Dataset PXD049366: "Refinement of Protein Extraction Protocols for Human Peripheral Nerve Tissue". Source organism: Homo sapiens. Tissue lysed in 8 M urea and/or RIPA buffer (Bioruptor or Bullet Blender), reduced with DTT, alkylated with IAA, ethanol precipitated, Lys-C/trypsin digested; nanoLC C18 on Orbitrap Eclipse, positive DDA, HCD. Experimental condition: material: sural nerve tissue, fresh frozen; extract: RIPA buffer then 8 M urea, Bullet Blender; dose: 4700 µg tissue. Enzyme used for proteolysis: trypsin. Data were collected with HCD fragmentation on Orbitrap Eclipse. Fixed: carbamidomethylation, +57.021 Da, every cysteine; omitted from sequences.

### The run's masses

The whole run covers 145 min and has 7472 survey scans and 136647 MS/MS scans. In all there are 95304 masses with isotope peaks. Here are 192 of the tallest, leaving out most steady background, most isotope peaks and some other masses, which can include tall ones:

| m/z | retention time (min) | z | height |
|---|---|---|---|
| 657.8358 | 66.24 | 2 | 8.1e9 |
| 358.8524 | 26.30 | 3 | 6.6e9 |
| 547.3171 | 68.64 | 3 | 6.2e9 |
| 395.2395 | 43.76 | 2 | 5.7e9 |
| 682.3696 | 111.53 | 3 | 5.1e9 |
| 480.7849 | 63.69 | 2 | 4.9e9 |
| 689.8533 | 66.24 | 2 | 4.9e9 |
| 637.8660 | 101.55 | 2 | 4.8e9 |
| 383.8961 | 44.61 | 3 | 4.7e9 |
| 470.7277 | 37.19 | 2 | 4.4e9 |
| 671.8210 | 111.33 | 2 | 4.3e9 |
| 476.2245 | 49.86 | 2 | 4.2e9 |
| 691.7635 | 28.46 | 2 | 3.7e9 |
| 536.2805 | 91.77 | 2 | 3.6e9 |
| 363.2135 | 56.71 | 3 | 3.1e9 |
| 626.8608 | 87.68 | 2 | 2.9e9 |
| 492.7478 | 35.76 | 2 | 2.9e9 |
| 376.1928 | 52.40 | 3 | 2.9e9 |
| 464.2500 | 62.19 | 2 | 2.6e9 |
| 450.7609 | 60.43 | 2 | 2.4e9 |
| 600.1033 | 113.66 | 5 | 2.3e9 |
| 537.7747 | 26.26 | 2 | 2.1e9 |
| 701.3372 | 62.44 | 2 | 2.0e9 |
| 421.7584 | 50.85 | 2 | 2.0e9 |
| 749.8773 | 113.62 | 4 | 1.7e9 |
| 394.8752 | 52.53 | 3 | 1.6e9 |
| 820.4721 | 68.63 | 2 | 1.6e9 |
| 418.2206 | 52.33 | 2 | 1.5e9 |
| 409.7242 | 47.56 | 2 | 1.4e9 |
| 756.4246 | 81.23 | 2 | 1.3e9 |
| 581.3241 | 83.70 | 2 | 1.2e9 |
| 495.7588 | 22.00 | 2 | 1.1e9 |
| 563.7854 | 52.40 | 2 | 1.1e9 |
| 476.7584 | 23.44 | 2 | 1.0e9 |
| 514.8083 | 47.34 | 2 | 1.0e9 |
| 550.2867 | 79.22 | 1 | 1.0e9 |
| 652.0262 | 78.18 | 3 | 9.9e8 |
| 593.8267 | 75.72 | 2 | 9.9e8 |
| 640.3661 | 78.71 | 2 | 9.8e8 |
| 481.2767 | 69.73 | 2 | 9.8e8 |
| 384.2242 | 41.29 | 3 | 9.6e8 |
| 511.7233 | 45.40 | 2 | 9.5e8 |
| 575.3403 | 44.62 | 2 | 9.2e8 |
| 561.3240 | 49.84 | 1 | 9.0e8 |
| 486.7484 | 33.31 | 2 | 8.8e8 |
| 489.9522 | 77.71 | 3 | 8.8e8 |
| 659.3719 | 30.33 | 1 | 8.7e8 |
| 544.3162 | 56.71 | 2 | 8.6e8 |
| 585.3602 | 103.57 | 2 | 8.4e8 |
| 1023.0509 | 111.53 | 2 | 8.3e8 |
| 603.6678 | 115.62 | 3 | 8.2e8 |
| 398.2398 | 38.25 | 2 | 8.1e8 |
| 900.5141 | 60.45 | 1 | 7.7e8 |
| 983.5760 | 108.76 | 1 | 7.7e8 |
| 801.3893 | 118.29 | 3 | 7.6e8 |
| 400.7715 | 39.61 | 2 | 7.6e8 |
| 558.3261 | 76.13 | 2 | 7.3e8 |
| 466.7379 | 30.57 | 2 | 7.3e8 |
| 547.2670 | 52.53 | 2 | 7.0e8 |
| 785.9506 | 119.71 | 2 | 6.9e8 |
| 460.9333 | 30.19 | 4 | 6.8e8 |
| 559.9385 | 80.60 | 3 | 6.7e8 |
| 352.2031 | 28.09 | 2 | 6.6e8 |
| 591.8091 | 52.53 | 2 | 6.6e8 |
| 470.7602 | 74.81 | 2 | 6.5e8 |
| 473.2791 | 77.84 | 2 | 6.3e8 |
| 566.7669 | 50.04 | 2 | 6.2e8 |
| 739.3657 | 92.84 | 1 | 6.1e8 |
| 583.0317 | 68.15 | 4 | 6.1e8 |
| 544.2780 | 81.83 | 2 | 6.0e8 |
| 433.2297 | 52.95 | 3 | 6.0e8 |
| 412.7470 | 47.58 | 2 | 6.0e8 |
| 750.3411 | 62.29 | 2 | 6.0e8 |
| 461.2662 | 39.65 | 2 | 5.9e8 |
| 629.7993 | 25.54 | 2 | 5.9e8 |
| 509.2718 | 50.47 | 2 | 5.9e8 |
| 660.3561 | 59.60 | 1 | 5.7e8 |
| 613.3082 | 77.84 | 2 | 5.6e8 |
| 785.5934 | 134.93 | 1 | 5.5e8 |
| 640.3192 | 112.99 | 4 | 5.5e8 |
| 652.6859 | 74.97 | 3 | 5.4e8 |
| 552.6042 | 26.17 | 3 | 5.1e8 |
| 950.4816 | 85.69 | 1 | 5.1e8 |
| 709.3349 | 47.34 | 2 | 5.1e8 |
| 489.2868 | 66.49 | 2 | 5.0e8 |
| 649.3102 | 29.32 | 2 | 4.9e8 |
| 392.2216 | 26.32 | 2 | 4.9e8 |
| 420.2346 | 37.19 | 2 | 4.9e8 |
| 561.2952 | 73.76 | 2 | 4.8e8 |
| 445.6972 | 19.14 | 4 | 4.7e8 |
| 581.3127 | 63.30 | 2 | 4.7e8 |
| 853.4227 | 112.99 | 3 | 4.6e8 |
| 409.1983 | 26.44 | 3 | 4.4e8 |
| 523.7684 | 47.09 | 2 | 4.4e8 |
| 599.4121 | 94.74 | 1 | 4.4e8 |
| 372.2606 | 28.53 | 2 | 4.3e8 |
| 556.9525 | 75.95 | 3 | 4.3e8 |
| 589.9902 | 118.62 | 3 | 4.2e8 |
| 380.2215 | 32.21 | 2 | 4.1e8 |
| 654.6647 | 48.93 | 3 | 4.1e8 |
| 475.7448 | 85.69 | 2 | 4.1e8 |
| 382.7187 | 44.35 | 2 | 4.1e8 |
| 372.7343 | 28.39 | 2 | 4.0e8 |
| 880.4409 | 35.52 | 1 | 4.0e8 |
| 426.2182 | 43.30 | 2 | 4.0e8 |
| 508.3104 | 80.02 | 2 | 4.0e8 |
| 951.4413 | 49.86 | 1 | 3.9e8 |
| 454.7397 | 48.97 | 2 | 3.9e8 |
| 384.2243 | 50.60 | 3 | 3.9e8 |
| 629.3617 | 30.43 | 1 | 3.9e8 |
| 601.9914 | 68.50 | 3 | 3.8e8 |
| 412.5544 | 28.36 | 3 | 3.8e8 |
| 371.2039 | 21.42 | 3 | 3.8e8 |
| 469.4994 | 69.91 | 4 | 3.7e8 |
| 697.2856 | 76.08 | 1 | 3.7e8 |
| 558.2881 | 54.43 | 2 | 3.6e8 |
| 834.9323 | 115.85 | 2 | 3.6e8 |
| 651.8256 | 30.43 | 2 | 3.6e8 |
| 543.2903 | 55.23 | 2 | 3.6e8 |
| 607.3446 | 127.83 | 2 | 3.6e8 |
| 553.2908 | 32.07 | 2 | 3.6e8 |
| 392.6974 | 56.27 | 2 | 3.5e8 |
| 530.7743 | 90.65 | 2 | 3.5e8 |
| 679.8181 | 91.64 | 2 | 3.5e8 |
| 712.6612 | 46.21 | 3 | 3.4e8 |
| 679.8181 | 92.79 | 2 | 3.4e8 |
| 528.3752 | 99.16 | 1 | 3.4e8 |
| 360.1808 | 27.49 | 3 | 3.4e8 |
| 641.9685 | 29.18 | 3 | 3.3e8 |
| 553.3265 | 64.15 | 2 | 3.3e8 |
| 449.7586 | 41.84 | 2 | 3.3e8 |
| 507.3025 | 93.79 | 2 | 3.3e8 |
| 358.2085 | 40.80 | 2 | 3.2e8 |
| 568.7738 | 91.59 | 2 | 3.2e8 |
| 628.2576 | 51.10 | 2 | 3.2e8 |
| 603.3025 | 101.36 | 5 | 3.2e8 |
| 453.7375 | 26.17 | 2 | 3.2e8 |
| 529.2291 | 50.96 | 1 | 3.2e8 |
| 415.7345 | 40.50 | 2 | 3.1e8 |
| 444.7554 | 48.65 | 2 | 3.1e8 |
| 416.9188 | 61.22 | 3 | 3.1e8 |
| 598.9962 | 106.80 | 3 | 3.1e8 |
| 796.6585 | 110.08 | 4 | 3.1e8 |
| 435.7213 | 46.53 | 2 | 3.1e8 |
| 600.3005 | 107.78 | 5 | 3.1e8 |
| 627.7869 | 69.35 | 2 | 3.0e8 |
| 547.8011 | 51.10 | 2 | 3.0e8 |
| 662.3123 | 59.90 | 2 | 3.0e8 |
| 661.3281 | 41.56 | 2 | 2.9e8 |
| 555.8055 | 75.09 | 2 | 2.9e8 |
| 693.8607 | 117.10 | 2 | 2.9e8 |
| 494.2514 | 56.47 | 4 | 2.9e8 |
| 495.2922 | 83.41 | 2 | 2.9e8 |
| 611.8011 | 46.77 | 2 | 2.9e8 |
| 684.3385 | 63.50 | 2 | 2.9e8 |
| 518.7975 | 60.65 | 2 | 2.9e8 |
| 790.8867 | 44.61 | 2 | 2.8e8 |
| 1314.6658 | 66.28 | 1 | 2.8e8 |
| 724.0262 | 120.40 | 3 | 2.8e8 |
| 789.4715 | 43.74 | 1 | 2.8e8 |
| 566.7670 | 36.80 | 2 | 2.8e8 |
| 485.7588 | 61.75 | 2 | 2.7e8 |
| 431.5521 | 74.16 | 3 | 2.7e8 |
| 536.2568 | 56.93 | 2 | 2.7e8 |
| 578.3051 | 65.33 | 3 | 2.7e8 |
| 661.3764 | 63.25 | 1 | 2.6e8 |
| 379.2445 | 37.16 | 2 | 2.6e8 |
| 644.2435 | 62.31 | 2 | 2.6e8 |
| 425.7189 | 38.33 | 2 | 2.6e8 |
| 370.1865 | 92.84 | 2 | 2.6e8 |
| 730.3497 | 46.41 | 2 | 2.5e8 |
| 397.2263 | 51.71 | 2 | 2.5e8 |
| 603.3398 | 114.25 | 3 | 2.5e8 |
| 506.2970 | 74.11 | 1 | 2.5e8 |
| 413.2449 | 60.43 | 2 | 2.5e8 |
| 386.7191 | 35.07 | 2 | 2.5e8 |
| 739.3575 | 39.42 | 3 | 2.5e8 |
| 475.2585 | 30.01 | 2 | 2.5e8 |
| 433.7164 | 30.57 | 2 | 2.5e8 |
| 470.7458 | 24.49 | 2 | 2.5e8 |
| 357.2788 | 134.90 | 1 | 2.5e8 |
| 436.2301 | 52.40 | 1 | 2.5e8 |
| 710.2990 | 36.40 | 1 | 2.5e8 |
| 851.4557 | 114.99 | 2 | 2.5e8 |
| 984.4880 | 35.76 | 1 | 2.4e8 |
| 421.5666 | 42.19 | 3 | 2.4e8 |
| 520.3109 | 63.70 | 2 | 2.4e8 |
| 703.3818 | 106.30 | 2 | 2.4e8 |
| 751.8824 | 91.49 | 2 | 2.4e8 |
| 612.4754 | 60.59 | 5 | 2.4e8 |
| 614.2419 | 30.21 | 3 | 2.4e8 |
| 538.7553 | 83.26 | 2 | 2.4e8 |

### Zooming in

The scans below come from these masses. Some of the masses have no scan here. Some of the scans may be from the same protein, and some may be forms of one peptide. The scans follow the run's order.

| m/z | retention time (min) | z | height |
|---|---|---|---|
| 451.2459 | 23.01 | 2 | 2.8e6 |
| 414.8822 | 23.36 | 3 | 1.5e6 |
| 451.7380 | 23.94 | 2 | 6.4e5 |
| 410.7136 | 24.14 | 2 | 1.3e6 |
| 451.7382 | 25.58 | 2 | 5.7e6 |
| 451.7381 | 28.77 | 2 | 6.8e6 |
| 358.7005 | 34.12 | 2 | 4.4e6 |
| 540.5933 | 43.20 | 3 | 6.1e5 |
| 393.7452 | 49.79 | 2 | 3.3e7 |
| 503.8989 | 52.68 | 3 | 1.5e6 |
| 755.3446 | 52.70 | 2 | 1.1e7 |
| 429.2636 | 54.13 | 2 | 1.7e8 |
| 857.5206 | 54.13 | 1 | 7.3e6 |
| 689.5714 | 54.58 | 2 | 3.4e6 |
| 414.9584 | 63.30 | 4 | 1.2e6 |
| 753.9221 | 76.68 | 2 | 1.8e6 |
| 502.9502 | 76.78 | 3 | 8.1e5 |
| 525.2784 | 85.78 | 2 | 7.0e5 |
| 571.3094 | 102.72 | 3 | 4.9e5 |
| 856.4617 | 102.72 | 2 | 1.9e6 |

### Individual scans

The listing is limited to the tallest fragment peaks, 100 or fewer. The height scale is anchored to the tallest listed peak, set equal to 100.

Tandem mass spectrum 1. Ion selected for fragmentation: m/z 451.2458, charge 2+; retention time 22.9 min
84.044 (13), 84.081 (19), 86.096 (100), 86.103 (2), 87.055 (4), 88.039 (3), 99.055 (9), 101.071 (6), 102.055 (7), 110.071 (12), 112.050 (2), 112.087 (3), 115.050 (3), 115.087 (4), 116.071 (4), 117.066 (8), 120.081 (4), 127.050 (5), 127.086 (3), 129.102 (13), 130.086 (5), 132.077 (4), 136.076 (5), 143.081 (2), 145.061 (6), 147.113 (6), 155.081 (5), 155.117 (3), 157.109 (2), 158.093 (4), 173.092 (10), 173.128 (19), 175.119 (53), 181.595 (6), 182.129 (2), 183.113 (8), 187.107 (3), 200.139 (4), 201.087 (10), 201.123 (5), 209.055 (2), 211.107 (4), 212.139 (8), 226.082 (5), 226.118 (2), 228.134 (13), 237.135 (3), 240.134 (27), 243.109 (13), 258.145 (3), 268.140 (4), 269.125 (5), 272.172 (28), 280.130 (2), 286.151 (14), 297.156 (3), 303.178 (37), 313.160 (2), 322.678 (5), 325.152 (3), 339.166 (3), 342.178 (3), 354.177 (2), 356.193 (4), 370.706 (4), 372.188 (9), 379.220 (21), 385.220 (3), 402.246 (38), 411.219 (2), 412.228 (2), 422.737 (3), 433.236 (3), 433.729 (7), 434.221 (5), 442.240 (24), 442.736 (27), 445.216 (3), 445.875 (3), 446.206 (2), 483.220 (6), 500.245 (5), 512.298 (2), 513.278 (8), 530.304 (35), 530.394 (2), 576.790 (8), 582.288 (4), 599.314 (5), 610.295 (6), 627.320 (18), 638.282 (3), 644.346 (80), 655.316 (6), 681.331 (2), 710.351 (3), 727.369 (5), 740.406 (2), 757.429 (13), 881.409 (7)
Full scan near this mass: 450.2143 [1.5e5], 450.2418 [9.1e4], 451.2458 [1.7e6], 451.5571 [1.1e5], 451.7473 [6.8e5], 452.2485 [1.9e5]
Annotated peaks:
| m/z | ion |
|---|---|
| 175.119 | y1 |
| 303.178 | y2 |
| 402.246 | y3 |
| 530.304 | y4 |
| 644.346 | y5 |
| 322.678 | y5++ |
| 757.429 | y6 |
| 379.220 | y6++ |
| 422.737 | y7++ |
| 145.061 | b2 |
| 258.145 | b3 |
| 372.188 | b4 |
| 500.245 | b5 |
| 599.314 | b6 |
| 727.369 | b7 |
| 157.109 | y1-H2O |
| 158.093 | y1-NH3 |
| 286.151 | y2-NH3 |
| 385.220 | y3-NH3 |
| 512.298 | y4-H2O |
| 513.278 | y4-NH3 |
| 627.320 | y5-NH3 |
| 740.406 | y6-NH3 |
| 370.706 | y6-NH3++ |
| 127.050 | b2-H2O |
| 240.134 | b3-H2O |
| 354.177 | b4-H2O |
| 483.220 | b5-NH3 |
| 582.288 | b6-NH3 |
| 710.351 | b7-NH3 |
| 117.066 | a2 |
| 442.240 | prec-H2O++ |
| 442.736 | prec-NH3++ |
| 173.128 | SL-CO internal |
| 183.113 | SL-H2O internal |
| 200.139 | LN-CO internal |
| 201.123 | SL internal |
| 228.134 | LN internal |
| 243.109 | NQ internal |
| 342.178 | NQV internal |
| 356.193 | LNQ internal |
| 84.044 | immonium Q-NH3 |
| 86.096 | immonium L/I |
| 87.055 | immonium N |
| 101.071 | immonium Q |
| 112.087 | immonium R-NH3 |
Candidate: GSLNQVQR, probability 99%
Source protein: Myelin P2 protein (PMP2, P02689)

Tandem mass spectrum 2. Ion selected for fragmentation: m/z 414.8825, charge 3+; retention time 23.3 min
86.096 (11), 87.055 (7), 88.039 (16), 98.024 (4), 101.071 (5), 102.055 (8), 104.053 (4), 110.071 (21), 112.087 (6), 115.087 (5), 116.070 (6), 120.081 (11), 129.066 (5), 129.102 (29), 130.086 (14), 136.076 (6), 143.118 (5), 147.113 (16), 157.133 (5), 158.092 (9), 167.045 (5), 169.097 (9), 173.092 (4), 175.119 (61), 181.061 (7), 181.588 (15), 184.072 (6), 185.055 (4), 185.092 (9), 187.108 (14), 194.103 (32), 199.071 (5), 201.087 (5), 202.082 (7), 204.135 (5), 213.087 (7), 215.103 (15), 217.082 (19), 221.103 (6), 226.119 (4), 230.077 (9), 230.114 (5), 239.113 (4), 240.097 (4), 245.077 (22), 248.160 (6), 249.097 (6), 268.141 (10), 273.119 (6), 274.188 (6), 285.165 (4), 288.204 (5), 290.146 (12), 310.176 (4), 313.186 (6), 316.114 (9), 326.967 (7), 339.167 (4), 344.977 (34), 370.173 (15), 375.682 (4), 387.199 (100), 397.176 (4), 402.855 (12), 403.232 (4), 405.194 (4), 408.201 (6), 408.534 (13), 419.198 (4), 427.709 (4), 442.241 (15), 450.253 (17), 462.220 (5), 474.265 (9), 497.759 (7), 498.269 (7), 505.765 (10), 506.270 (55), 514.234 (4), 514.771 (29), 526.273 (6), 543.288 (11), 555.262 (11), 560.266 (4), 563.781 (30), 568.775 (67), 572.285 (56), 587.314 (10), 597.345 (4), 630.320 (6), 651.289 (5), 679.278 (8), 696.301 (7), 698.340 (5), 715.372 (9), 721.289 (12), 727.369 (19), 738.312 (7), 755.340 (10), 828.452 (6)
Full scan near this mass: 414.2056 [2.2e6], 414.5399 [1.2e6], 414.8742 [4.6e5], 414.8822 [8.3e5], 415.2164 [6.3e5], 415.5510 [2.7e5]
Annotated peaks:
| m/z | ion |
|---|---|
| 147.113 | y1 |
| 248.160 | y2 |
| 450.253 | y4 |
| 587.314 | y5 |
| 715.372 | y6 |
| 828.452 | y7 |
| 514.771 | y9++ |
| 572.285 | y10++ |
| 215.103 | b2 |
| 129.102 | y1-H2O |
| 130.086 | y1-NH3 |
| 116.070 | y2-NH3++ |
| 698.340 | y6-NH3 |
| 505.765 | y9-H2O++ |
| 187.108 | a2 |
| 313.186 | ALQ internal |
| 316.114 | DEA internal |
| 86.096 | immonium L/I |
| 88.039 | immonium D |
| 101.071 | immonium Q |
| 102.055 | immonium E |
| 110.071 | immonium H |
Candidate: VDEALQHTTTK, probability 99%
Source protein: Laminin subunit alpha-2 (LAMA2, P24043)

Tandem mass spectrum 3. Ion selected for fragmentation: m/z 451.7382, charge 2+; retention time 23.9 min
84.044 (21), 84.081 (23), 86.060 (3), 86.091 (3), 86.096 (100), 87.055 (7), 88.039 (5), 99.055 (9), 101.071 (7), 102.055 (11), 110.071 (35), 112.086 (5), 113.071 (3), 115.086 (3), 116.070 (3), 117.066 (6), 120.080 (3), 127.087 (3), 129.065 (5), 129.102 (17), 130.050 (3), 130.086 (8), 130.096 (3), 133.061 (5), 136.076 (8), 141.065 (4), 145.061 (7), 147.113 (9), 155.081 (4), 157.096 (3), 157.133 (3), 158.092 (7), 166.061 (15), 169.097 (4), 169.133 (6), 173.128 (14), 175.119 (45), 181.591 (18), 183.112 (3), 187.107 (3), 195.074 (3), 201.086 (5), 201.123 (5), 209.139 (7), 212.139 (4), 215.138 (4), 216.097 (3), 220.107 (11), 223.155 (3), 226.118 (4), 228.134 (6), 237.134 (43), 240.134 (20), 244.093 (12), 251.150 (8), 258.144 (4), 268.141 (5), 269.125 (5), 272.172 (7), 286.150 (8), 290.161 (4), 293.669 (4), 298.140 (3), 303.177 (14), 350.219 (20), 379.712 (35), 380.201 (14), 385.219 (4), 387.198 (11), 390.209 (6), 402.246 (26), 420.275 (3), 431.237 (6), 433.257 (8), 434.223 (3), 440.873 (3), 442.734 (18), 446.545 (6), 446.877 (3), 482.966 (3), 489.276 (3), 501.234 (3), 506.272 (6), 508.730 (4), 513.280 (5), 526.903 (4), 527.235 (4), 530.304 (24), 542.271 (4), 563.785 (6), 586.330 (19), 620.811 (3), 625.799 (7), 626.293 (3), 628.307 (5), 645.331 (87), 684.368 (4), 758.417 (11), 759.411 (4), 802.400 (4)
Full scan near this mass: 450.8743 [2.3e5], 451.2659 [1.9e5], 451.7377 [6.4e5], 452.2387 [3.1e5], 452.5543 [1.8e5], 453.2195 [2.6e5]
Compared with scan 1, this peptide measures about 0.98 Da heavier. Recurring here: scan 1's b2, b3, y1, y2, y3 and y4. Moved by the same mass, divided by the ion's charge: that scan's b5 to 501.234, y5 to 645.331, y6 to 758.417, y6++ to 379.712.
Annotated peaks:
| m/z | ion |
|---|---|
| 175.119 | y1 |
| 303.177 | y2 |
| 402.246 | y3 |
| 530.304 | y4 |
| 645.331 | y5 |
| 758.417 | y6 |
| 379.712 | y6++ |
| 145.061 | b2 |
| 258.144 | b3 |
| 501.234 | b5 |
| 158.092 | y1-NH3 |
| 286.150 | y2-NH3 |
| 385.219 | y3-NH3 |
| 513.280 | y4-NH3 |
| 628.307 | y5-NH3 |
| 240.134 | b3-H2O |
| 117.066 | a2 |
| 442.734 | prec-H2O++ |
| 173.128 | SL-CO internal |
| 183.112 | SL-H2O internal |
| 201.123 | SL internal |
| 216.097 | N[+0.9840]Q-CO internal |
| 228.134 | QV internal |
| 244.093 | N[+0.9840]Q internal |
| 84.044 | immonium Q-NH3 |
| 86.096 | immonium L/I |
| 101.071 | immonium Q |
| 112.086 | immonium R-NH3 |
Candidate: GSLN[+0.9840]QVQR, probability 99%
Source protein: Myelin P2 protein (PMP2, P02689)

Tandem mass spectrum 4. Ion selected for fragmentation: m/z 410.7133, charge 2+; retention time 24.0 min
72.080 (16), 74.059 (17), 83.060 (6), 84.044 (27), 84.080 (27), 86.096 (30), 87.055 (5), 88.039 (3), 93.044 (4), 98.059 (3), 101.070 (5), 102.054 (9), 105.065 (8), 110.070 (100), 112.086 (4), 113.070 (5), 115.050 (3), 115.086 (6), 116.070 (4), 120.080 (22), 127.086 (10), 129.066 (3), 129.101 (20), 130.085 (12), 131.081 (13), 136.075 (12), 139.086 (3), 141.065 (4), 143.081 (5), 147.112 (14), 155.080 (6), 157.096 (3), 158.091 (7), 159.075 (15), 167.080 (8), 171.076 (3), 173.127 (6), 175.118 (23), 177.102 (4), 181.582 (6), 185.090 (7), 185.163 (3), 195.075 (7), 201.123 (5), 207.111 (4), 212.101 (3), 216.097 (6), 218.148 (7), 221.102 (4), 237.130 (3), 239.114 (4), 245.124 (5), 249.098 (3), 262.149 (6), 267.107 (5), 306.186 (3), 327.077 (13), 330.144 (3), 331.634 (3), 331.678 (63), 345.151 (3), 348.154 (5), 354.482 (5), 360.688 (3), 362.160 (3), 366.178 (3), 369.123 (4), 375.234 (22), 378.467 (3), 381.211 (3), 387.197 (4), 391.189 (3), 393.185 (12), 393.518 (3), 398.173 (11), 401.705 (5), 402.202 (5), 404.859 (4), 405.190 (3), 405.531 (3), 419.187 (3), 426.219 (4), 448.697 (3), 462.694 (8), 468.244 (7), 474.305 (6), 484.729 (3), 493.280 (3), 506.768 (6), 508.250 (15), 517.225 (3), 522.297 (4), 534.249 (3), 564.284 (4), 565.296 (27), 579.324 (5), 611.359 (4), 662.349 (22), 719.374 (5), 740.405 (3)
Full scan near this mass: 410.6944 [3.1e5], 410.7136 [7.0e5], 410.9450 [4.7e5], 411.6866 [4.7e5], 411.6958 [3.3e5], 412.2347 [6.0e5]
Annotated peaks:
| m/z | ion |
|---|---|
| 147.112 | y1 |
| 218.148 | y2 |
| 381.211 | y3 |
| 468.244 | y4 |
| 565.296 | y5 |
| 662.349 | y6 |
| 331.678 | y6++ |
| 719.374 | y7 |
| 159.075 | b2 |
| 129.101 | y1-H2O |
| 130.085 | y1-NH3 |
| 201.123 | y2-NH3 |
| 141.065 | b2-H2O |
| 74.059 | a1 |
| 131.081 | a2 |
| 401.705 | prec-H2O++ |
| 402.202 | prec-NH3++ |
| 330.144 | PSY-H2O internal |
| 348.154 | PSY internal |
| 84.080 | immonium K-NH3 |
| 136.075 | immonium Y |
Candidate: TGPPSYAK, probability 99%
Source protein: Laminin subunit alpha-2 (LAMA2, P24043)

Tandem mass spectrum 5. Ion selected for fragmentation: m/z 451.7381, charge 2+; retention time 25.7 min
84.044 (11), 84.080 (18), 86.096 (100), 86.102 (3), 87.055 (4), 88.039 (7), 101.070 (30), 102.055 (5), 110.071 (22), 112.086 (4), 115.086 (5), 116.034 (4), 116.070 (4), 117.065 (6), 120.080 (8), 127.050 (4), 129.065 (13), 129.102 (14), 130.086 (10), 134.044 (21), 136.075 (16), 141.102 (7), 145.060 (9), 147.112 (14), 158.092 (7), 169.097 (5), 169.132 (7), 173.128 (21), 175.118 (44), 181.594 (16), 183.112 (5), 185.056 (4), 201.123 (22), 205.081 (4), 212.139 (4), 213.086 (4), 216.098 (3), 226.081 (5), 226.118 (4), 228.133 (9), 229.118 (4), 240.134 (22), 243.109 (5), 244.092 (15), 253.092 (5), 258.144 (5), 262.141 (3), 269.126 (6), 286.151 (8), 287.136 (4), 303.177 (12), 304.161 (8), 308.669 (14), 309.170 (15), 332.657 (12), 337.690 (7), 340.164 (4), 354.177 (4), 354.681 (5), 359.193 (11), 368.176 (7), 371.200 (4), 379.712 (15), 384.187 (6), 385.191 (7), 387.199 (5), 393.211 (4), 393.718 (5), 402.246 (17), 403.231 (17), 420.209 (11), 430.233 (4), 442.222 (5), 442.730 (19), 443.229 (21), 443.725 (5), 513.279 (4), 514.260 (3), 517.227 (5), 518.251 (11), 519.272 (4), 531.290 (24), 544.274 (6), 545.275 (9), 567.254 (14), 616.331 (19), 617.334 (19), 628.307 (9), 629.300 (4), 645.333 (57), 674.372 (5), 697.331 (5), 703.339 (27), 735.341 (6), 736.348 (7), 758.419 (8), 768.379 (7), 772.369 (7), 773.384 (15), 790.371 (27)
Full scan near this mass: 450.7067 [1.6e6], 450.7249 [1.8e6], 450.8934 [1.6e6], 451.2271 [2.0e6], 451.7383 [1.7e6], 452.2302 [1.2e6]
The same precursor as scan 3, but 2 min later. A modification may sit on another residue here, which would move the fragments between the two sites. Recurring here: scan 3's b2, b3, y1, y5, y6 and y6++.
Annotated peaks:
| m/z | ion |
|---|---|
| 175.118 | y1 |
| 304.161 | y2 |
| 403.231 | y3 |
| 531.290 | y4 |
| 645.333 | y5 |
| 758.419 | y6 |
| 379.712 | y6++ |
| 145.060 | b2 |
| 258.144 | b3 |
| 158.092 | y1-NH3 |
| 286.151 | y2-H2O |
| 287.136 | y2-NH3 |
| 513.279 | y4-H2O |
| 514.260 | y4-NH3 |
| 628.307 | y5-NH3 |
| 371.200 | y6-NH3++ |
| 127.050 | b2-H2O |
| 240.134 | b3-H2O |
| 354.177 | b4-H2O |
| 117.065 | a2 |
| 442.730 | prec-H2O++ |
| 443.229 | prec-NH3++ |
| 84.044 | immonium Q-NH3 |
| 86.096 | immonium L/I |
| 87.055 | immonium N |
| 101.070 | immonium Q |
| 112.086 | immonium R-NH3 |
Candidate: GSLNQVQ[+0.9840]R, probability 70%; else GSLNQ[+0.9840]VQR, probability 30%
Source protein: Myelin P2 protein (PMP2, P02689)

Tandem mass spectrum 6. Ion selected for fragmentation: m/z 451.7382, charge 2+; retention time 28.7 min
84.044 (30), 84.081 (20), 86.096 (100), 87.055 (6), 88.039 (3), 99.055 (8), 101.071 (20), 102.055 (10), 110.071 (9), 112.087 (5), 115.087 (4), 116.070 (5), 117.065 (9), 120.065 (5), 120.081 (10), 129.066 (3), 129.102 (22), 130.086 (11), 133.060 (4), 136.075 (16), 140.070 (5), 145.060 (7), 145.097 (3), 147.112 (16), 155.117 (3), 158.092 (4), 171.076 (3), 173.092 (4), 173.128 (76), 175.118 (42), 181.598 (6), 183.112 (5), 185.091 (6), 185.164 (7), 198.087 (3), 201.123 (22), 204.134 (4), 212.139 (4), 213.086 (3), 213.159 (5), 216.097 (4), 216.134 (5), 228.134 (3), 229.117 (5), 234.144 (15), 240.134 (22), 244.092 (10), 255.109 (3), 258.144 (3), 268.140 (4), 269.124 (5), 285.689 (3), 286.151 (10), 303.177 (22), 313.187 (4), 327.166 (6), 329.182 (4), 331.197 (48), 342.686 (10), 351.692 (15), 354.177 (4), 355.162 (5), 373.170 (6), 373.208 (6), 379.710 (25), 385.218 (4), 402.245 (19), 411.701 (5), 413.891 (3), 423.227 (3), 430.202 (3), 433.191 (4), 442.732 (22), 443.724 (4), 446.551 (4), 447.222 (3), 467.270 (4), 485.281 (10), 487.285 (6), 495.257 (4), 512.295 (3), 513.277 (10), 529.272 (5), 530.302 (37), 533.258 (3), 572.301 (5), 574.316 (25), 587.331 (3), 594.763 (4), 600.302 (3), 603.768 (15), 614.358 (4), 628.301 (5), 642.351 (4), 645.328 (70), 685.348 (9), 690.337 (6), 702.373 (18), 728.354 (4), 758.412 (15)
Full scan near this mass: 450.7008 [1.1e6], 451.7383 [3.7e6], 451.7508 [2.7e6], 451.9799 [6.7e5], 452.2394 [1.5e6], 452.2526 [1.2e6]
Same precursor as scan 3, but 5 min later. Recurring here: that scan's b3, y1, y2, y3, y4, y5, y6 and y6++.
Annotated peaks:
| m/z | ion |
|---|---|
| 175.118 | y1 |
| 303.177 | y2 |
| 402.245 | y3 |
| 530.302 | y4 |
| 645.328 | y5 |
| 758.412 | y6 |
| 379.710 | y6++ |
| 423.227 | y7++ |
| 145.060 | b2 |
| 258.144 | b3 |
| 373.170 | b4 |
| 600.302 | b6 |
| 728.354 | b7 |
| 158.092 | y1-NH3 |
| 286.151 | y2-NH3 |
| 385.218 | y3-NH3 |
| 512.295 | y4-H2O |
| 513.277 | y4-NH3 |
| 628.301 | y5-NH3 |
| 240.134 | b3-H2O |
| 355.162 | b4-H2O |
| 117.065 | a2 |
| 572.301 | a6 |
| 442.732 | prec-H2O++ |
| 84.044 | immonium Q-NH3 |
| 86.096 | immonium L/I |
| 101.071 | immonium Q |
| 112.087 | immonium R-NH3 |
Candidate: GSLN[+0.9840]QVQR, probability 99%
Source protein: Myelin P2 protein (PMP2, P02689)

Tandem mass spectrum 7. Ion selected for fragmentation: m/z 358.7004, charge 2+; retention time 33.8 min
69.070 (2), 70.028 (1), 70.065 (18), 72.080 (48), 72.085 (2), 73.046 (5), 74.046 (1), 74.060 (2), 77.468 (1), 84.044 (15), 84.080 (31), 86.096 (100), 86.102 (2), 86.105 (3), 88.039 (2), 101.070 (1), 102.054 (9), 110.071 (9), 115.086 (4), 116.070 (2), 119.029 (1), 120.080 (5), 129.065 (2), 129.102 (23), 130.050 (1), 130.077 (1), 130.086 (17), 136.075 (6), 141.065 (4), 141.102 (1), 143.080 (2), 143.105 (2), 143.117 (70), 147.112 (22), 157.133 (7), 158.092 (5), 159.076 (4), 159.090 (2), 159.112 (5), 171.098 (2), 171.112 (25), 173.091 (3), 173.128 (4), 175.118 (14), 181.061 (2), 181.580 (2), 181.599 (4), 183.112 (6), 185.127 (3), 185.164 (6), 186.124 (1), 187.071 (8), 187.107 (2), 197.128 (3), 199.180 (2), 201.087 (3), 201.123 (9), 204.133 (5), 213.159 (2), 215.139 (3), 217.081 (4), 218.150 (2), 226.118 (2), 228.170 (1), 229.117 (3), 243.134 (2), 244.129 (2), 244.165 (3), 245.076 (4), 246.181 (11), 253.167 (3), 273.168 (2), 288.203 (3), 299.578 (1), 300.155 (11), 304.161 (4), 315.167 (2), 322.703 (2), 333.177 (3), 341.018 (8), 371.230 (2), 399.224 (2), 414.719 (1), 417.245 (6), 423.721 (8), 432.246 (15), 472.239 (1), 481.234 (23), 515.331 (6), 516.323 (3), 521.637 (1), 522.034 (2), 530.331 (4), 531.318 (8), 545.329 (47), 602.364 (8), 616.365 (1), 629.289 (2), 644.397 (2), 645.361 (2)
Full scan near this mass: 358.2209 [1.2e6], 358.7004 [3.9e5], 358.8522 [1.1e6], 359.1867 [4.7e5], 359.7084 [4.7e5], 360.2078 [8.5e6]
Annotated peaks:
| m/z | ion |
|---|---|
| 147.112 | y1 |
| 218.150 | y2 |
| 417.245 | y4 |
| 645.361 | y6 |
| 201.087 | b2 |
| 300.155 | b3 |
| 129.102 | y1-H2O |
| 130.086 | y1-NH3 |
| 201.123 | y2-NH3 |
| 481.234 | b5-H2O |
| 173.091 | a2 |
| 72.080 | immonium V |
| 84.044 | immonium E-H2O |
| 84.080 | immonium K-NH3 |
| 101.070 | immonium Q |
| 102.054 | immonium E |
Candidate: AEVAQAK, probability 85%
Source protein: Activator of basal transcription 1 (ABT1, Q9ULW3)

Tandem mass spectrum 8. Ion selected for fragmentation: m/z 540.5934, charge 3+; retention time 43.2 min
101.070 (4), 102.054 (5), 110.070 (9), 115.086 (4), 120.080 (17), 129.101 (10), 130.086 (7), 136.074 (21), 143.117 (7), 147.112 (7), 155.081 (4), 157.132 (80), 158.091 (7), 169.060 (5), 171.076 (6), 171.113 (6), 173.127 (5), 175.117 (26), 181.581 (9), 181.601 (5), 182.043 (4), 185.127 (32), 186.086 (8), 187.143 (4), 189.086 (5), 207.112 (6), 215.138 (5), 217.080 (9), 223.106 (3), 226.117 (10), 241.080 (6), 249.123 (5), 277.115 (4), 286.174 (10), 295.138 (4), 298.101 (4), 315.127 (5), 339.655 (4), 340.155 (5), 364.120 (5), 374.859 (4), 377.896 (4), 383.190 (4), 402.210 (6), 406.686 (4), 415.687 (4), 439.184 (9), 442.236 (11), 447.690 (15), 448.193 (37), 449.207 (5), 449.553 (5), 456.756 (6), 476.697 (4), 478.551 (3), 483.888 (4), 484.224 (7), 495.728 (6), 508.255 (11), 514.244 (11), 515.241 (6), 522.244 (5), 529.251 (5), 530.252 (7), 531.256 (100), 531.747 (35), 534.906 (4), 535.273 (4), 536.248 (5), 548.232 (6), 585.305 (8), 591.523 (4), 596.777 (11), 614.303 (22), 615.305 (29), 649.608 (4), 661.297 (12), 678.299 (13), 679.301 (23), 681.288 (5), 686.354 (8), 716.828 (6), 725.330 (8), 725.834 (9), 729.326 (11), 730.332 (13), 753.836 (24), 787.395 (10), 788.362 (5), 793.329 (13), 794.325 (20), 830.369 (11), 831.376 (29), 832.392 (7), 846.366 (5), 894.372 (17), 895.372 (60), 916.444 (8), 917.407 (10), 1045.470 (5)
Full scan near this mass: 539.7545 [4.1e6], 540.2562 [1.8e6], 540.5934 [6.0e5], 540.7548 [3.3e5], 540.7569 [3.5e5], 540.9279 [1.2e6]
Annotated peaks:
| m/z | ion |
|---|---|
| 147.112 | y1 |
| 585.305 | y5 |
| 686.354 | y6 |
| 787.395 | y7 |
| 916.444 | y8 |
| 1045.470 | y9 |
| 596.777 | y10++ |
| 661.297 | y11++ |
| 725.330 | y12++ |
| 483.888 | y12+++ |
| 753.836 | y13++ |
| 171.113 | b2 |
| 129.101 | y1-H2O |
| 130.086 | y1-NH3 |
| 249.123 | y4-NH3++ |
| 514.244 | y9-H2O++ |
| 143.117 | a2 |
| 534.906 | prec-NH3+++ |
| 101.070 | immonium Q |
| 102.054 | immonium E |
| 120.080 | immonium F |
| 725.834 | y12++ isotope |
Candidate: LGQEFEETTAD[-18.0106]NRK, probability 65%
Source protein: Myelin P2 protein (PMP2, P02689), if the peptide is right

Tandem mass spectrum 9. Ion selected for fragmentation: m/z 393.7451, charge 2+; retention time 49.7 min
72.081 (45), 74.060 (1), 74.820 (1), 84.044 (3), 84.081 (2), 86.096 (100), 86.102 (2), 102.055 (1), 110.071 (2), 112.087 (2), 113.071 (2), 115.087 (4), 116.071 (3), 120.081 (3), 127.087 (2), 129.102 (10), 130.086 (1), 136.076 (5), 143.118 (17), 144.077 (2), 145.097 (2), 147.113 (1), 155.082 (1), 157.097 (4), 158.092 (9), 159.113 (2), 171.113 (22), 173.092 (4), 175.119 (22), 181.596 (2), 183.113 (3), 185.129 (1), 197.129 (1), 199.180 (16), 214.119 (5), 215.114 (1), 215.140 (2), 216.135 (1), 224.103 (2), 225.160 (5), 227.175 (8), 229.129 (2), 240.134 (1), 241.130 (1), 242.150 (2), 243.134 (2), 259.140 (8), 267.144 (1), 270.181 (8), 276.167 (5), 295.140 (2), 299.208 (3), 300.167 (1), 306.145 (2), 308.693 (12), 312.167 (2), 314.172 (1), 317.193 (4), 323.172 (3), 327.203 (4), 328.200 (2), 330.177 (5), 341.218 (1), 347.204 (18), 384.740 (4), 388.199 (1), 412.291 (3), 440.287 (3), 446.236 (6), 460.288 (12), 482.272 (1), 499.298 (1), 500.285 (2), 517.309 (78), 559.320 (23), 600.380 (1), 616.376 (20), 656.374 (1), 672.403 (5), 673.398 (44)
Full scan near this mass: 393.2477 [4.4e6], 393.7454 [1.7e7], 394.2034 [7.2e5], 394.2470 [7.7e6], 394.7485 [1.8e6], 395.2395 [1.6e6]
Annotated peaks:
| m/z | ion |
|---|---|
| 175.119 | y1 |
| 276.167 | y2 |
| 347.204 | y3 |
| 460.288 | y4 |
| 517.309 | y5 |
| 616.376 | y6 |
| 308.693 | y6++ |
| 673.398 | y7 |
| 171.113 | b2 |
| 270.181 | b3 |
| 327.203 | b4 |
| 440.287 | b5 |
| 158.092 | y1-NH3 |
| 259.140 | y2-NH3 |
| 330.177 | y3-NH3 |
| 499.298 | y5-H2O |
| 500.285 | y5-NH3 |
| 656.374 | y7-NH3 |
| 328.200 | y7-H2O++ |
| 143.118 | a2 |
| 299.208 | a4 |
| 412.291 | a5 |
| 384.740 | prec-H2O++ |
| 129.102 | GV-CO internal |
| 145.097 | AT-CO internal |
| 155.082 | AT-H2O internal |
| 157.097 | GV internal |
| 173.092 | AT internal |
| 185.129 | LA internal |
| 214.119 | GVG internal |
| 242.150 | GLA internal |
| 341.218 | VGLA internal |
| 72.081 | immonium V |
| 74.060 | immonium T |
| 86.096 | immonium L/I |
| 112.087 | immonium R-NH3 |
Candidate: LGVGLATR, probability 99%
Source protein: Myelin P2 protein (PMP2, P02689)

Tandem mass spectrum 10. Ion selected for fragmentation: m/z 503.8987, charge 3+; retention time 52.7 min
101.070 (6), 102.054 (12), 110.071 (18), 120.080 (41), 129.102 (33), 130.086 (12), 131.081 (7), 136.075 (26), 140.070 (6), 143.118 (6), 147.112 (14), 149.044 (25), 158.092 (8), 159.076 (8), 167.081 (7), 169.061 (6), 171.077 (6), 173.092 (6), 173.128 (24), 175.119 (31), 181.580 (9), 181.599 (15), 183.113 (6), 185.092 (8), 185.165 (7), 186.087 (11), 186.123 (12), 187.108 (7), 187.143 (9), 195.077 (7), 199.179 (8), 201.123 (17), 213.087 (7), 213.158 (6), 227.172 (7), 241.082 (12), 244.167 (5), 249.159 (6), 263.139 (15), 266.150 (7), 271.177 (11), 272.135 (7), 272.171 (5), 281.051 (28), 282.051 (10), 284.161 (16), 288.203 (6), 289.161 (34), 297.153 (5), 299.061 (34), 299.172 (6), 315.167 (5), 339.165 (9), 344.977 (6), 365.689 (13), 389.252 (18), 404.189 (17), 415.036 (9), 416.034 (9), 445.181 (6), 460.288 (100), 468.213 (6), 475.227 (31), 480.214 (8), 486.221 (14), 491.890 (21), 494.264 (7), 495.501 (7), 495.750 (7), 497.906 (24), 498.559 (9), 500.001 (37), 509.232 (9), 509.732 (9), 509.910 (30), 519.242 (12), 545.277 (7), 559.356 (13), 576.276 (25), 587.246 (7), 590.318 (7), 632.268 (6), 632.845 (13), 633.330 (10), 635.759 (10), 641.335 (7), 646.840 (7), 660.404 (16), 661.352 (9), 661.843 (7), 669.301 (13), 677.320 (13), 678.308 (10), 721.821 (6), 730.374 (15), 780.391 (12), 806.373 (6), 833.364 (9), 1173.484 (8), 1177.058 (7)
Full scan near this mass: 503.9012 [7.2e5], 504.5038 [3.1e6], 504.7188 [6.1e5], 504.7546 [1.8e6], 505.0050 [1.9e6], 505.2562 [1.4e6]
Annotated peaks:
| m/z | ion |
|---|---|
| 175.119 | y1 |
| 289.161 | y2 |
| 404.189 | y3 |
| 475.227 | y4 |
| 576.276 | y5 |
| 677.320 | y6 |
| 339.165 | y6++ |
| 806.373 | y7 |
| 468.213 | y8++ |
| 299.172 | b3 |
| 833.364 | b7 |
| 158.092 | y1-NH3 |
| 272.135 | y2-NH3 |
| 143.118 | a2 |
| 271.177 | a3 |
| 101.070 | immonium Q |
| 102.054 | immonium E |
| 120.080 | immonium F |
Candidate: LGQEFEETTADNR, probability 99%
Source protein: Myelin P2 protein (PMP2, P02689)

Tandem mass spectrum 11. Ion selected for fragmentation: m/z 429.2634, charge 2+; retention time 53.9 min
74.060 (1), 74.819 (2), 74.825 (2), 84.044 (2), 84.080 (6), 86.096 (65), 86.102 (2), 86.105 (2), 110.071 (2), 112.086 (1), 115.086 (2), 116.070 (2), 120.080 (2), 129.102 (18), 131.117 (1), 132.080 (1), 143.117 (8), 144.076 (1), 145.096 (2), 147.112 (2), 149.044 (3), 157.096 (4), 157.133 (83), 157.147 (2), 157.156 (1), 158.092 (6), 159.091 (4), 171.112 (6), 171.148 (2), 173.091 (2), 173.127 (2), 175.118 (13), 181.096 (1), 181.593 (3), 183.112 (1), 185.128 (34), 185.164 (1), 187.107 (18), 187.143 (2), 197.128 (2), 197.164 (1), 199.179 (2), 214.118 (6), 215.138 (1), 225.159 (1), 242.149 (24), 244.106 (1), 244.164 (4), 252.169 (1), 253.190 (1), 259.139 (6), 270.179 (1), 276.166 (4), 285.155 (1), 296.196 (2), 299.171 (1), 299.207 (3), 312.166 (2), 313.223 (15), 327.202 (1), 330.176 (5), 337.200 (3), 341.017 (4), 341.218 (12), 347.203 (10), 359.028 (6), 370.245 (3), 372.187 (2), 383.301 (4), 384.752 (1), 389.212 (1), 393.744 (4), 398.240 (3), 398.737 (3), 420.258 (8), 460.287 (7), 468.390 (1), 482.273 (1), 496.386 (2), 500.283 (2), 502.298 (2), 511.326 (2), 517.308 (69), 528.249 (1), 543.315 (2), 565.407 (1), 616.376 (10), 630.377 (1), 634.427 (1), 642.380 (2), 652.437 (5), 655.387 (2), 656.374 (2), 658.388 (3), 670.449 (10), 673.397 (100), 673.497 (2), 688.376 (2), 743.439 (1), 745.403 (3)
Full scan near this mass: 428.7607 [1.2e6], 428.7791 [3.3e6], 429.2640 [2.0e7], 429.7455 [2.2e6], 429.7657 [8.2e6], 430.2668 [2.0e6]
Relative to scan 9, the neutral mass is about 71.04 Da heavier. Recurring here: that scan's y1, y2, y3, y4, y5, y6 and y7. Shifted by that mass: that scan's b2 to 242.149 (b3 here), b3 to 341.218 (b4 here), b4 to 398.240 (b5 here), b5 to 511.326 (b6 here).
Annotated peaks:
| m/z | ion |
|---|---|
| 175.118 | y1 |
| 276.166 | y2 |
| 347.203 | y3 |
| 460.287 | y4 |
| 517.308 | y5 |
| 616.376 | y6 |
| 673.397 | y7 |
| 337.200 | y7++ |
| 393.744 | y8++ |
| 185.128 | b2 |
| 242.149 | b3 |
| 341.218 | b4 |
| 398.240 | b5 |
| 511.326 | b6 |
| 158.092 | y1-NH3 |
| 259.139 | y2-NH3 |
| 330.176 | y3-NH3 |
| 500.283 | y5-NH3 |
| 655.387 | y7-H2O |
| 656.374 | y7-NH3 |
| 157.133 | a2 |
| 313.223 | a4 |
| 370.245 | a5 |
| 420.258 | prec-H2O++ |
| 129.102 | GV-CO internal |
| 143.117 | LG-CO internal |
| 145.096 | AT-CO internal |
| 157.096 | GV internal |
| 171.112 | LG internal |
| 173.091 | AT internal |
| 214.118 | GVG internal |
| 270.179 | LGV internal |
| 327.202 | LGVG internal |
| 74.060 | immonium T |
| 86.096 | immonium L/I |
| 112.086 | immonium R-NH3 |
Candidate: ALGVGLATR, probability 99%
Source protein: Myelin P2 protein (PMP2, P02689)

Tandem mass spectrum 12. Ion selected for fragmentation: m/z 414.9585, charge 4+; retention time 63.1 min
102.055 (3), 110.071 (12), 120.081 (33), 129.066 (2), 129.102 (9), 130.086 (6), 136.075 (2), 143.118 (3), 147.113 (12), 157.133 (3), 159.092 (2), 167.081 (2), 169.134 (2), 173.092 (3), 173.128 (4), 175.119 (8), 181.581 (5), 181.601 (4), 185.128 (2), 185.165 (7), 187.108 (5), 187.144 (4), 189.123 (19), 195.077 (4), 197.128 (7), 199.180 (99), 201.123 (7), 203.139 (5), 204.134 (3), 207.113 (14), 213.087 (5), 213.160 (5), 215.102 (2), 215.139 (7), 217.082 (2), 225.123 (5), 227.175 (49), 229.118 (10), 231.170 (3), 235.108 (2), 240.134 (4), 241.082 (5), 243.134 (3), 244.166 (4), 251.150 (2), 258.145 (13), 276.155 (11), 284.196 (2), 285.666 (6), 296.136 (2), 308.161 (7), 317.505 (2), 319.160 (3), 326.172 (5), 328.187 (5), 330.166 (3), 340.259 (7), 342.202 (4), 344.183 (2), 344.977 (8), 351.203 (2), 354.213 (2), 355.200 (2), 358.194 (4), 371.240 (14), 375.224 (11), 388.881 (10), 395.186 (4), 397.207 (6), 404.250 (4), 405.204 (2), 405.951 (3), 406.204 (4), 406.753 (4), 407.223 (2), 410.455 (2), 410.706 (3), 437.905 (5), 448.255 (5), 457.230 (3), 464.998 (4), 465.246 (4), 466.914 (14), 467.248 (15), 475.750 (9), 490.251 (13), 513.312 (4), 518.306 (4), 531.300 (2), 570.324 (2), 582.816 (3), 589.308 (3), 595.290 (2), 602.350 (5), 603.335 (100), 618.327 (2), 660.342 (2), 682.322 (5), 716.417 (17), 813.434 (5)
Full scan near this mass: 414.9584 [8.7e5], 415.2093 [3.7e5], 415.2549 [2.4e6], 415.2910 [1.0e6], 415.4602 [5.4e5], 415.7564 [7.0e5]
Annotated peaks:
| m/z | ion |
|---|---|
| 175.119 | y1 |
| 371.240 | y3 |
| 518.306 | y4 |
| 328.187 | y5++ |
| 813.434 | y7 |
| 407.223 | y7++ |
| 475.750 | y8++ |
| 317.505 | y8+++ |
| 355.200 | y9+++ |
| 582.816 | y10++ |
| 388.881 | y10+++ |
| 437.905 | y11+++ |
| 466.914 | y12+++ |
| 354.213 | y3-NH3 |
| 241.082 | b2-H2O |
| 102.055 | a1 |
| 410.455 | prec-H2O++++ |
| 410.706 | prec-NH3++++ |
| 110.071 | immonium H |
| 120.081 | immonium F |
| 467.248 | y12+++ isotope |
Candidate: EESFTIHGTHFPVR, probability 99%
Source protein: Laminin subunit alpha-2 (LAMA2, P24043)

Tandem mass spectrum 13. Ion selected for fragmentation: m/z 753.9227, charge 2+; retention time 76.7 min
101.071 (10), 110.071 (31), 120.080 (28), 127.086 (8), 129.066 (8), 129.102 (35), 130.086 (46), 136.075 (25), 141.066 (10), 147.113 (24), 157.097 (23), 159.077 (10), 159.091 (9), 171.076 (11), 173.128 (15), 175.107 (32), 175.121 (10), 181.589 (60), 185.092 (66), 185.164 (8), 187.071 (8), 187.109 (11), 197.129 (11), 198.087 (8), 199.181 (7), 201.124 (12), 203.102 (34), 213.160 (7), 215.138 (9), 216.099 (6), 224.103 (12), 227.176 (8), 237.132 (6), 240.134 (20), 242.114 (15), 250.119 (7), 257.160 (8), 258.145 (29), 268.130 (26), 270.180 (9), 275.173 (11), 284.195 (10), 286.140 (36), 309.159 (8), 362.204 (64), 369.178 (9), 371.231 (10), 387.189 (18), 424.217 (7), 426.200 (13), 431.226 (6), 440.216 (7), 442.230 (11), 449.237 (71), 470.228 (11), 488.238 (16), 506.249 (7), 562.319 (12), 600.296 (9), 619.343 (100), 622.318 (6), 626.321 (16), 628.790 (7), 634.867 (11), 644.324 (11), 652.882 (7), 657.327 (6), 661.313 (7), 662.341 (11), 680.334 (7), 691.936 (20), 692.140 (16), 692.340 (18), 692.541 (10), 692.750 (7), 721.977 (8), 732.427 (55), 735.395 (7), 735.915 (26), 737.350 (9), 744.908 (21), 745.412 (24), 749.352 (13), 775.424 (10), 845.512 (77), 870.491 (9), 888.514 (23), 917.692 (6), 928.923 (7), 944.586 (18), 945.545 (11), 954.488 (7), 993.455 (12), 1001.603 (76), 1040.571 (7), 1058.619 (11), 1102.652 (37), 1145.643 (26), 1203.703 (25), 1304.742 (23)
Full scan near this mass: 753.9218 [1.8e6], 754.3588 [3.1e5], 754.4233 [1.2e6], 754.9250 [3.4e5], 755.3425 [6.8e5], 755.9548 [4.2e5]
Annotated peaks:
| m/z | ion |
|---|---|
| 147.113 | y1 |
| 275.173 | y2 |
| 362.204 | y3 |
| 449.237 | y4 |
| 562.319 | y5 |
| 619.343 | y6 |
| 732.427 | y7 |
| 845.512 | y8 |
| 944.586 | y9 |
| 1001.603 | y10 |
| 1102.652 | y11 |
| 1203.703 | y12 |
| 1304.742 | y13 |
| 652.882 | y13++ |
| 203.102 | b2 |
| 506.249 | b5 |
| 662.341 | b7 |
| 775.424 | b8 |
| 888.514 | b9 |
| 1058.619 | b11 |
| 1145.643 | b12 |
| 129.102 | y1-H2O |
| 130.086 | y1-NH3 |
| 257.160 | y2-H2O |
| 258.145 | y2-NH3 |
| 431.226 | y4-H2O |
| 185.092 | b2-H2O |
| 286.140 | b3-H2O |
| 387.189 | b4-H2O |
| 488.238 | b5-H2O |
| 644.324 | b7-H2O |
| 870.491 | b9-H2O |
| 175.107 | a2 |
| 744.908 | prec-H2O++ |
| 745.412 | prec-NH3++ |
| 141.066 | TG-H2O internal |
| 157.097 | GV internal |
| 159.077 | TG internal |
| 173.128 | IS-CO internal |
| 198.087 | SQ-H2O internal |
| 199.181 | LL-CO internal |
| 201.124 | IS internal |
| 213.160 | VL internal |
| 216.099 | SQ internal |
| 227.176 | LL internal |
| 270.180 | GVL internal |
| 371.231 | TGVL internal |
| 101.071 | immonium Q |
Candidate: TTTTTGVLLGISSQK, probability 99%
Source protein: Laminin subunit alpha-2 (LAMA2, P24043)

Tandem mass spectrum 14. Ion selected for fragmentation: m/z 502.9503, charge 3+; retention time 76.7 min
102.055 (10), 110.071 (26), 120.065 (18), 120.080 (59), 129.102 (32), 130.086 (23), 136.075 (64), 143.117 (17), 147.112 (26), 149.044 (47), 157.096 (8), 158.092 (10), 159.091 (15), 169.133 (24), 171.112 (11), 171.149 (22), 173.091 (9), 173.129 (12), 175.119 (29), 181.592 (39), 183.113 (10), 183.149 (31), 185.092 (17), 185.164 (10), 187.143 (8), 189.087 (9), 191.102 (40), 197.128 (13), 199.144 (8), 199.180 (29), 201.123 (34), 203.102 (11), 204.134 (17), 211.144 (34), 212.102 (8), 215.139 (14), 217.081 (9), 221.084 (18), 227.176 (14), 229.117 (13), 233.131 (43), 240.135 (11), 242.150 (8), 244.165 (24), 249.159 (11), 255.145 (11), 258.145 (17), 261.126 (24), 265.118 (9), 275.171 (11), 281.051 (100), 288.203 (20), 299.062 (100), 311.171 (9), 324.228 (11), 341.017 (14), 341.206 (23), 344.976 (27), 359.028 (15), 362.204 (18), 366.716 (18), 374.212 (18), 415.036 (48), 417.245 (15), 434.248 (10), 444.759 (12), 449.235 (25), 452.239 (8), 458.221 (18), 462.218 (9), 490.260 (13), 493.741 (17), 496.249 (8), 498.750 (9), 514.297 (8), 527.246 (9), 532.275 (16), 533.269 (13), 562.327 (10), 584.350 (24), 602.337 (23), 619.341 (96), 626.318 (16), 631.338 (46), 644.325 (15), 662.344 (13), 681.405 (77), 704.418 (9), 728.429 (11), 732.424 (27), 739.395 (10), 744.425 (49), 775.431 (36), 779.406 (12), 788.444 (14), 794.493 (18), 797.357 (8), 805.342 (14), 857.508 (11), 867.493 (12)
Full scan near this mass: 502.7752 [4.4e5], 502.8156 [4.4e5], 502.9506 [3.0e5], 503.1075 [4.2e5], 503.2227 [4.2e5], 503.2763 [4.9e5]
The same neutral mass as scan 13, in a different charge state and at about the same time. Shared peaks include scan 13's b2, b7, y1, y2, y3, y4, y6 and y7.
Annotated peaks:
| m/z | ion |
|---|---|
| 147.112 | y1 |
| 275.171 | y2 |
| 362.204 | y3 |
| 449.235 | y4 |
| 619.341 | y6 |
| 732.424 | y7 |
| 366.716 | y7++ |
| 203.102 | b2 |
| 662.344 | b7 |
| 129.102 | y1-H2O |
| 130.086 | y1-NH3 |
| 258.145 | y2-NH3 |
| 173.091 | y3-NH3++ |
| 185.092 | b2-H2O |
| 644.325 | b7-H2O |
Candidate: TTTTTGVLLGISSQK, probability 99%
Source protein: Laminin subunit alpha-2 (LAMA2, P24043)

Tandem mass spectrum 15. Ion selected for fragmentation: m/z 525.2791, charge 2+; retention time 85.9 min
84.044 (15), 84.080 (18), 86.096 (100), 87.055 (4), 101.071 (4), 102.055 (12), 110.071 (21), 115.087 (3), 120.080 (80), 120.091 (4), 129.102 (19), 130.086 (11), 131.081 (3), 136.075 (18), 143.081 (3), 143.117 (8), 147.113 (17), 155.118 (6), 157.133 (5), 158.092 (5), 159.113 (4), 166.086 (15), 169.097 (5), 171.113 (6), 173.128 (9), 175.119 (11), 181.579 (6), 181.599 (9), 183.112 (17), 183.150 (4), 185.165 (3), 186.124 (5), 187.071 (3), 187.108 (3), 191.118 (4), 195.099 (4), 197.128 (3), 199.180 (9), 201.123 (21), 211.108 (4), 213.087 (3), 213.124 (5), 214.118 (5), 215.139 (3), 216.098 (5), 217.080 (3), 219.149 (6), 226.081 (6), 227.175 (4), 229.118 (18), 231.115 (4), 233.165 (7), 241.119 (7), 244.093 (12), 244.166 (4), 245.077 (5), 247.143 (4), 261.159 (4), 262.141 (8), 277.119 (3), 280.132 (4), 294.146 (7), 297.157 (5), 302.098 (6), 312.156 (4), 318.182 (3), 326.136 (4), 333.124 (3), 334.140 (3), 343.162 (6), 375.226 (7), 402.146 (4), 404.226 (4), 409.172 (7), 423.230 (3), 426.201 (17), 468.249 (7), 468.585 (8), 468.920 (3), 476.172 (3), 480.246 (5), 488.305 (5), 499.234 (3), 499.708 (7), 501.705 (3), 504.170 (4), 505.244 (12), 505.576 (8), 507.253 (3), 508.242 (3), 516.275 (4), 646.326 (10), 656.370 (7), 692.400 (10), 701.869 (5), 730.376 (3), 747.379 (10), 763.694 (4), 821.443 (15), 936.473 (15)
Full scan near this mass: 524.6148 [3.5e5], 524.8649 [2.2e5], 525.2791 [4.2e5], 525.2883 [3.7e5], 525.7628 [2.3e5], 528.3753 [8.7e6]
Annotated peaks:
| m/z | ion |
|---|---|
| 147.113 | y1 |
| 262.141 | y2 |
| 375.226 | y3 |
| 488.305 | y4 |
| 692.400 | y6 |
| 821.443 | y7 |
| 936.473 | y8 |
| 229.118 | b2 |
| 129.102 | y1-H2O |
| 130.086 | y1-NH3 |
| 211.108 | b2-H2O |
| 201.123 | a2 |
| 516.275 | prec-H2O++ |
| 302.098 | DEG internal |
| 318.182 | GFL internal |
| 334.140 | EGF internal |
| 84.044 | immonium E-H2O |
| 84.080 | immonium K-NH3 |
| 86.096 | immonium L/I |
| 102.055 | immonium E |
| 120.080 | immonium F |
Candidate: LDEGFLLDK, probability 99%
Source protein: T-complex protein 1 subunit beta (CCT2, P78371)

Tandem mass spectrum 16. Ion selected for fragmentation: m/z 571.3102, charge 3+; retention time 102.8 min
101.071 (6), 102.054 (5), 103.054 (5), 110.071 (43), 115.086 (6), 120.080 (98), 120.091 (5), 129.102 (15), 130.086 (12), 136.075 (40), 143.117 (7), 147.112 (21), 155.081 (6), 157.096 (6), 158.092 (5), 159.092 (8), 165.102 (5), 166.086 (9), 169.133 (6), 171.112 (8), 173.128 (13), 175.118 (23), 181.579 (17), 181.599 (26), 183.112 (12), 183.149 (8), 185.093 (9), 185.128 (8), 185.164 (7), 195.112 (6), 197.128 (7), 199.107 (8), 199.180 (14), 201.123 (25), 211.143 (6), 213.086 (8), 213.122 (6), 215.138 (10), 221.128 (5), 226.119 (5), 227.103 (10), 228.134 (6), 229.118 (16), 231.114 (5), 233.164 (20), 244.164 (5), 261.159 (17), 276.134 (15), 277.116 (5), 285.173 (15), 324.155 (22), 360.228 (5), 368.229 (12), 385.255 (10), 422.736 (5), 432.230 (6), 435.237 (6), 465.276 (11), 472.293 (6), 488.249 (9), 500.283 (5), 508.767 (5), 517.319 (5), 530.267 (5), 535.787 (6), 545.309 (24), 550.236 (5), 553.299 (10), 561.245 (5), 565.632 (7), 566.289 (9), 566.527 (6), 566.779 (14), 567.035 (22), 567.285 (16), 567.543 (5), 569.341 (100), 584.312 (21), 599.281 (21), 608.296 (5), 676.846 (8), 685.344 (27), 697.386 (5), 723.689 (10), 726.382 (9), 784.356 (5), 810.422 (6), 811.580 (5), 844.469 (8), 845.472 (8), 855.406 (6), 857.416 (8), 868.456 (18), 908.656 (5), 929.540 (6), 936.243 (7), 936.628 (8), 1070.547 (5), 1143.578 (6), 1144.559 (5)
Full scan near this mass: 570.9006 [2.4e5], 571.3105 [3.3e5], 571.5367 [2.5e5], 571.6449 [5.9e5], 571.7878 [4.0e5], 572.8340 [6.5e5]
Annotated peaks:
| m/z | ion |
|---|---|
| 175.118 | y1 |
| 385.255 | y3 |
| 472.293 | y4 |
| 569.341 | y5 |
| 285.173 | y5++ |
| 697.386 | y6 |
| 844.469 | y7 |
| 422.736 | y7++ |
| 1070.547 | y9 |
| 535.787 | y9++ |
| 584.312 | y10++ |
| 676.846 | y13++ |
| 726.382 | y14++ |
| 261.159 | b2 |
| 360.228 | b3 |
| 545.309 | b6 |
| 868.456 | b9 |
| 1143.578 | b11 |
| 158.092 | y1-NH3 |
| 368.229 | y3-NH3 |
| 228.134 | y4-NH3++ |
| 233.164 | a2 |
| 565.632 | prec-NH3+++ |
| 226.119 | GAP internal |
| 324.155 | PPE internal |
| 599.281 | PPEFQ internal |
| 101.071 | immonium Q |
| 102.054 | immonium E |
| 120.080 | immonium F |
| 845.472 | y7 isotope |
Candidate: LFVGGAPPEFQPSPLR, probability 99%
Source protein: Laminin subunit alpha-2 (LAMA2, P24043)

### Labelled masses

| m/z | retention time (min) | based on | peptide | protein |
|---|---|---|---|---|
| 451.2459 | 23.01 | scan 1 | GSLNQVQR | PMP2 |
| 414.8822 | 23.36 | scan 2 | VDEALQHTTTK | LAMA2 |
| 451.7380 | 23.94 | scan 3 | GSLN[+0.9840]QVQR | PMP2 |
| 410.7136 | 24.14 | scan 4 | TGPPSYAK | LAMA2 |
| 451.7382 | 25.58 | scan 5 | GSLNQVQ[+0.9840]R (site uncertain) | PMP2 |
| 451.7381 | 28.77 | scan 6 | GSLN[+0.9840]QVQR | PMP2 |
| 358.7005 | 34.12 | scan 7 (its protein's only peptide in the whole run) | AEVAQAK | ABT1 (rests on one peptide) |
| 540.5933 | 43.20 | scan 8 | LGQEFEETTAD[-18.0106]NRK (uncertain) | PMP2, if the peptide is right |
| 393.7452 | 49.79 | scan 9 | LGVGLATR | PMP2 |
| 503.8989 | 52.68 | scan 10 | LGQEFEETTADNR | PMP2 |
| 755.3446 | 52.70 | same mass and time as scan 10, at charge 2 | LGQEFEETTADNR | PMP2 |
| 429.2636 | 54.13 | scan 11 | ALGVGLATR | PMP2 |
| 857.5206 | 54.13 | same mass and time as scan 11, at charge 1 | ALGVGLATR | PMP2 |
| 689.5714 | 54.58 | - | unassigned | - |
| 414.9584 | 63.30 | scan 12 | EESFTIHGTHFPVR | LAMA2 |
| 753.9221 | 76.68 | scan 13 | TTTTTGVLLGISSQK | LAMA2 |
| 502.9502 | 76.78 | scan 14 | TTTTTGVLLGISSQK | LAMA2 |
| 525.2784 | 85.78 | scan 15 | LDEGFLLDK | CCT2 |
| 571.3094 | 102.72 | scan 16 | LFVGGAPPEFQPSPLR | LAMA2 |
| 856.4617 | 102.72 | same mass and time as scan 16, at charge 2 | LFVGGAPPEFQPSPLR | LAMA2 |

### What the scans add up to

- Scans 1, 3, 5, 6, 9, 10 and 11: 4 peptides of Myelin P2 protein (PMP2, P02689). These scans cover residues 23-31, 67-79 and 90-97 of its 132 residues. Scan 8 may belong here too.
- Scans 2, 4, 12, 13, 14 and 16: 5 peptides of Laminin subunit alpha-2 (LAMA2, P24043). These scans cover residues 186-193, 657-670, 1198-1208, 2660-2675 and 2970-2984 of its 3122 residues.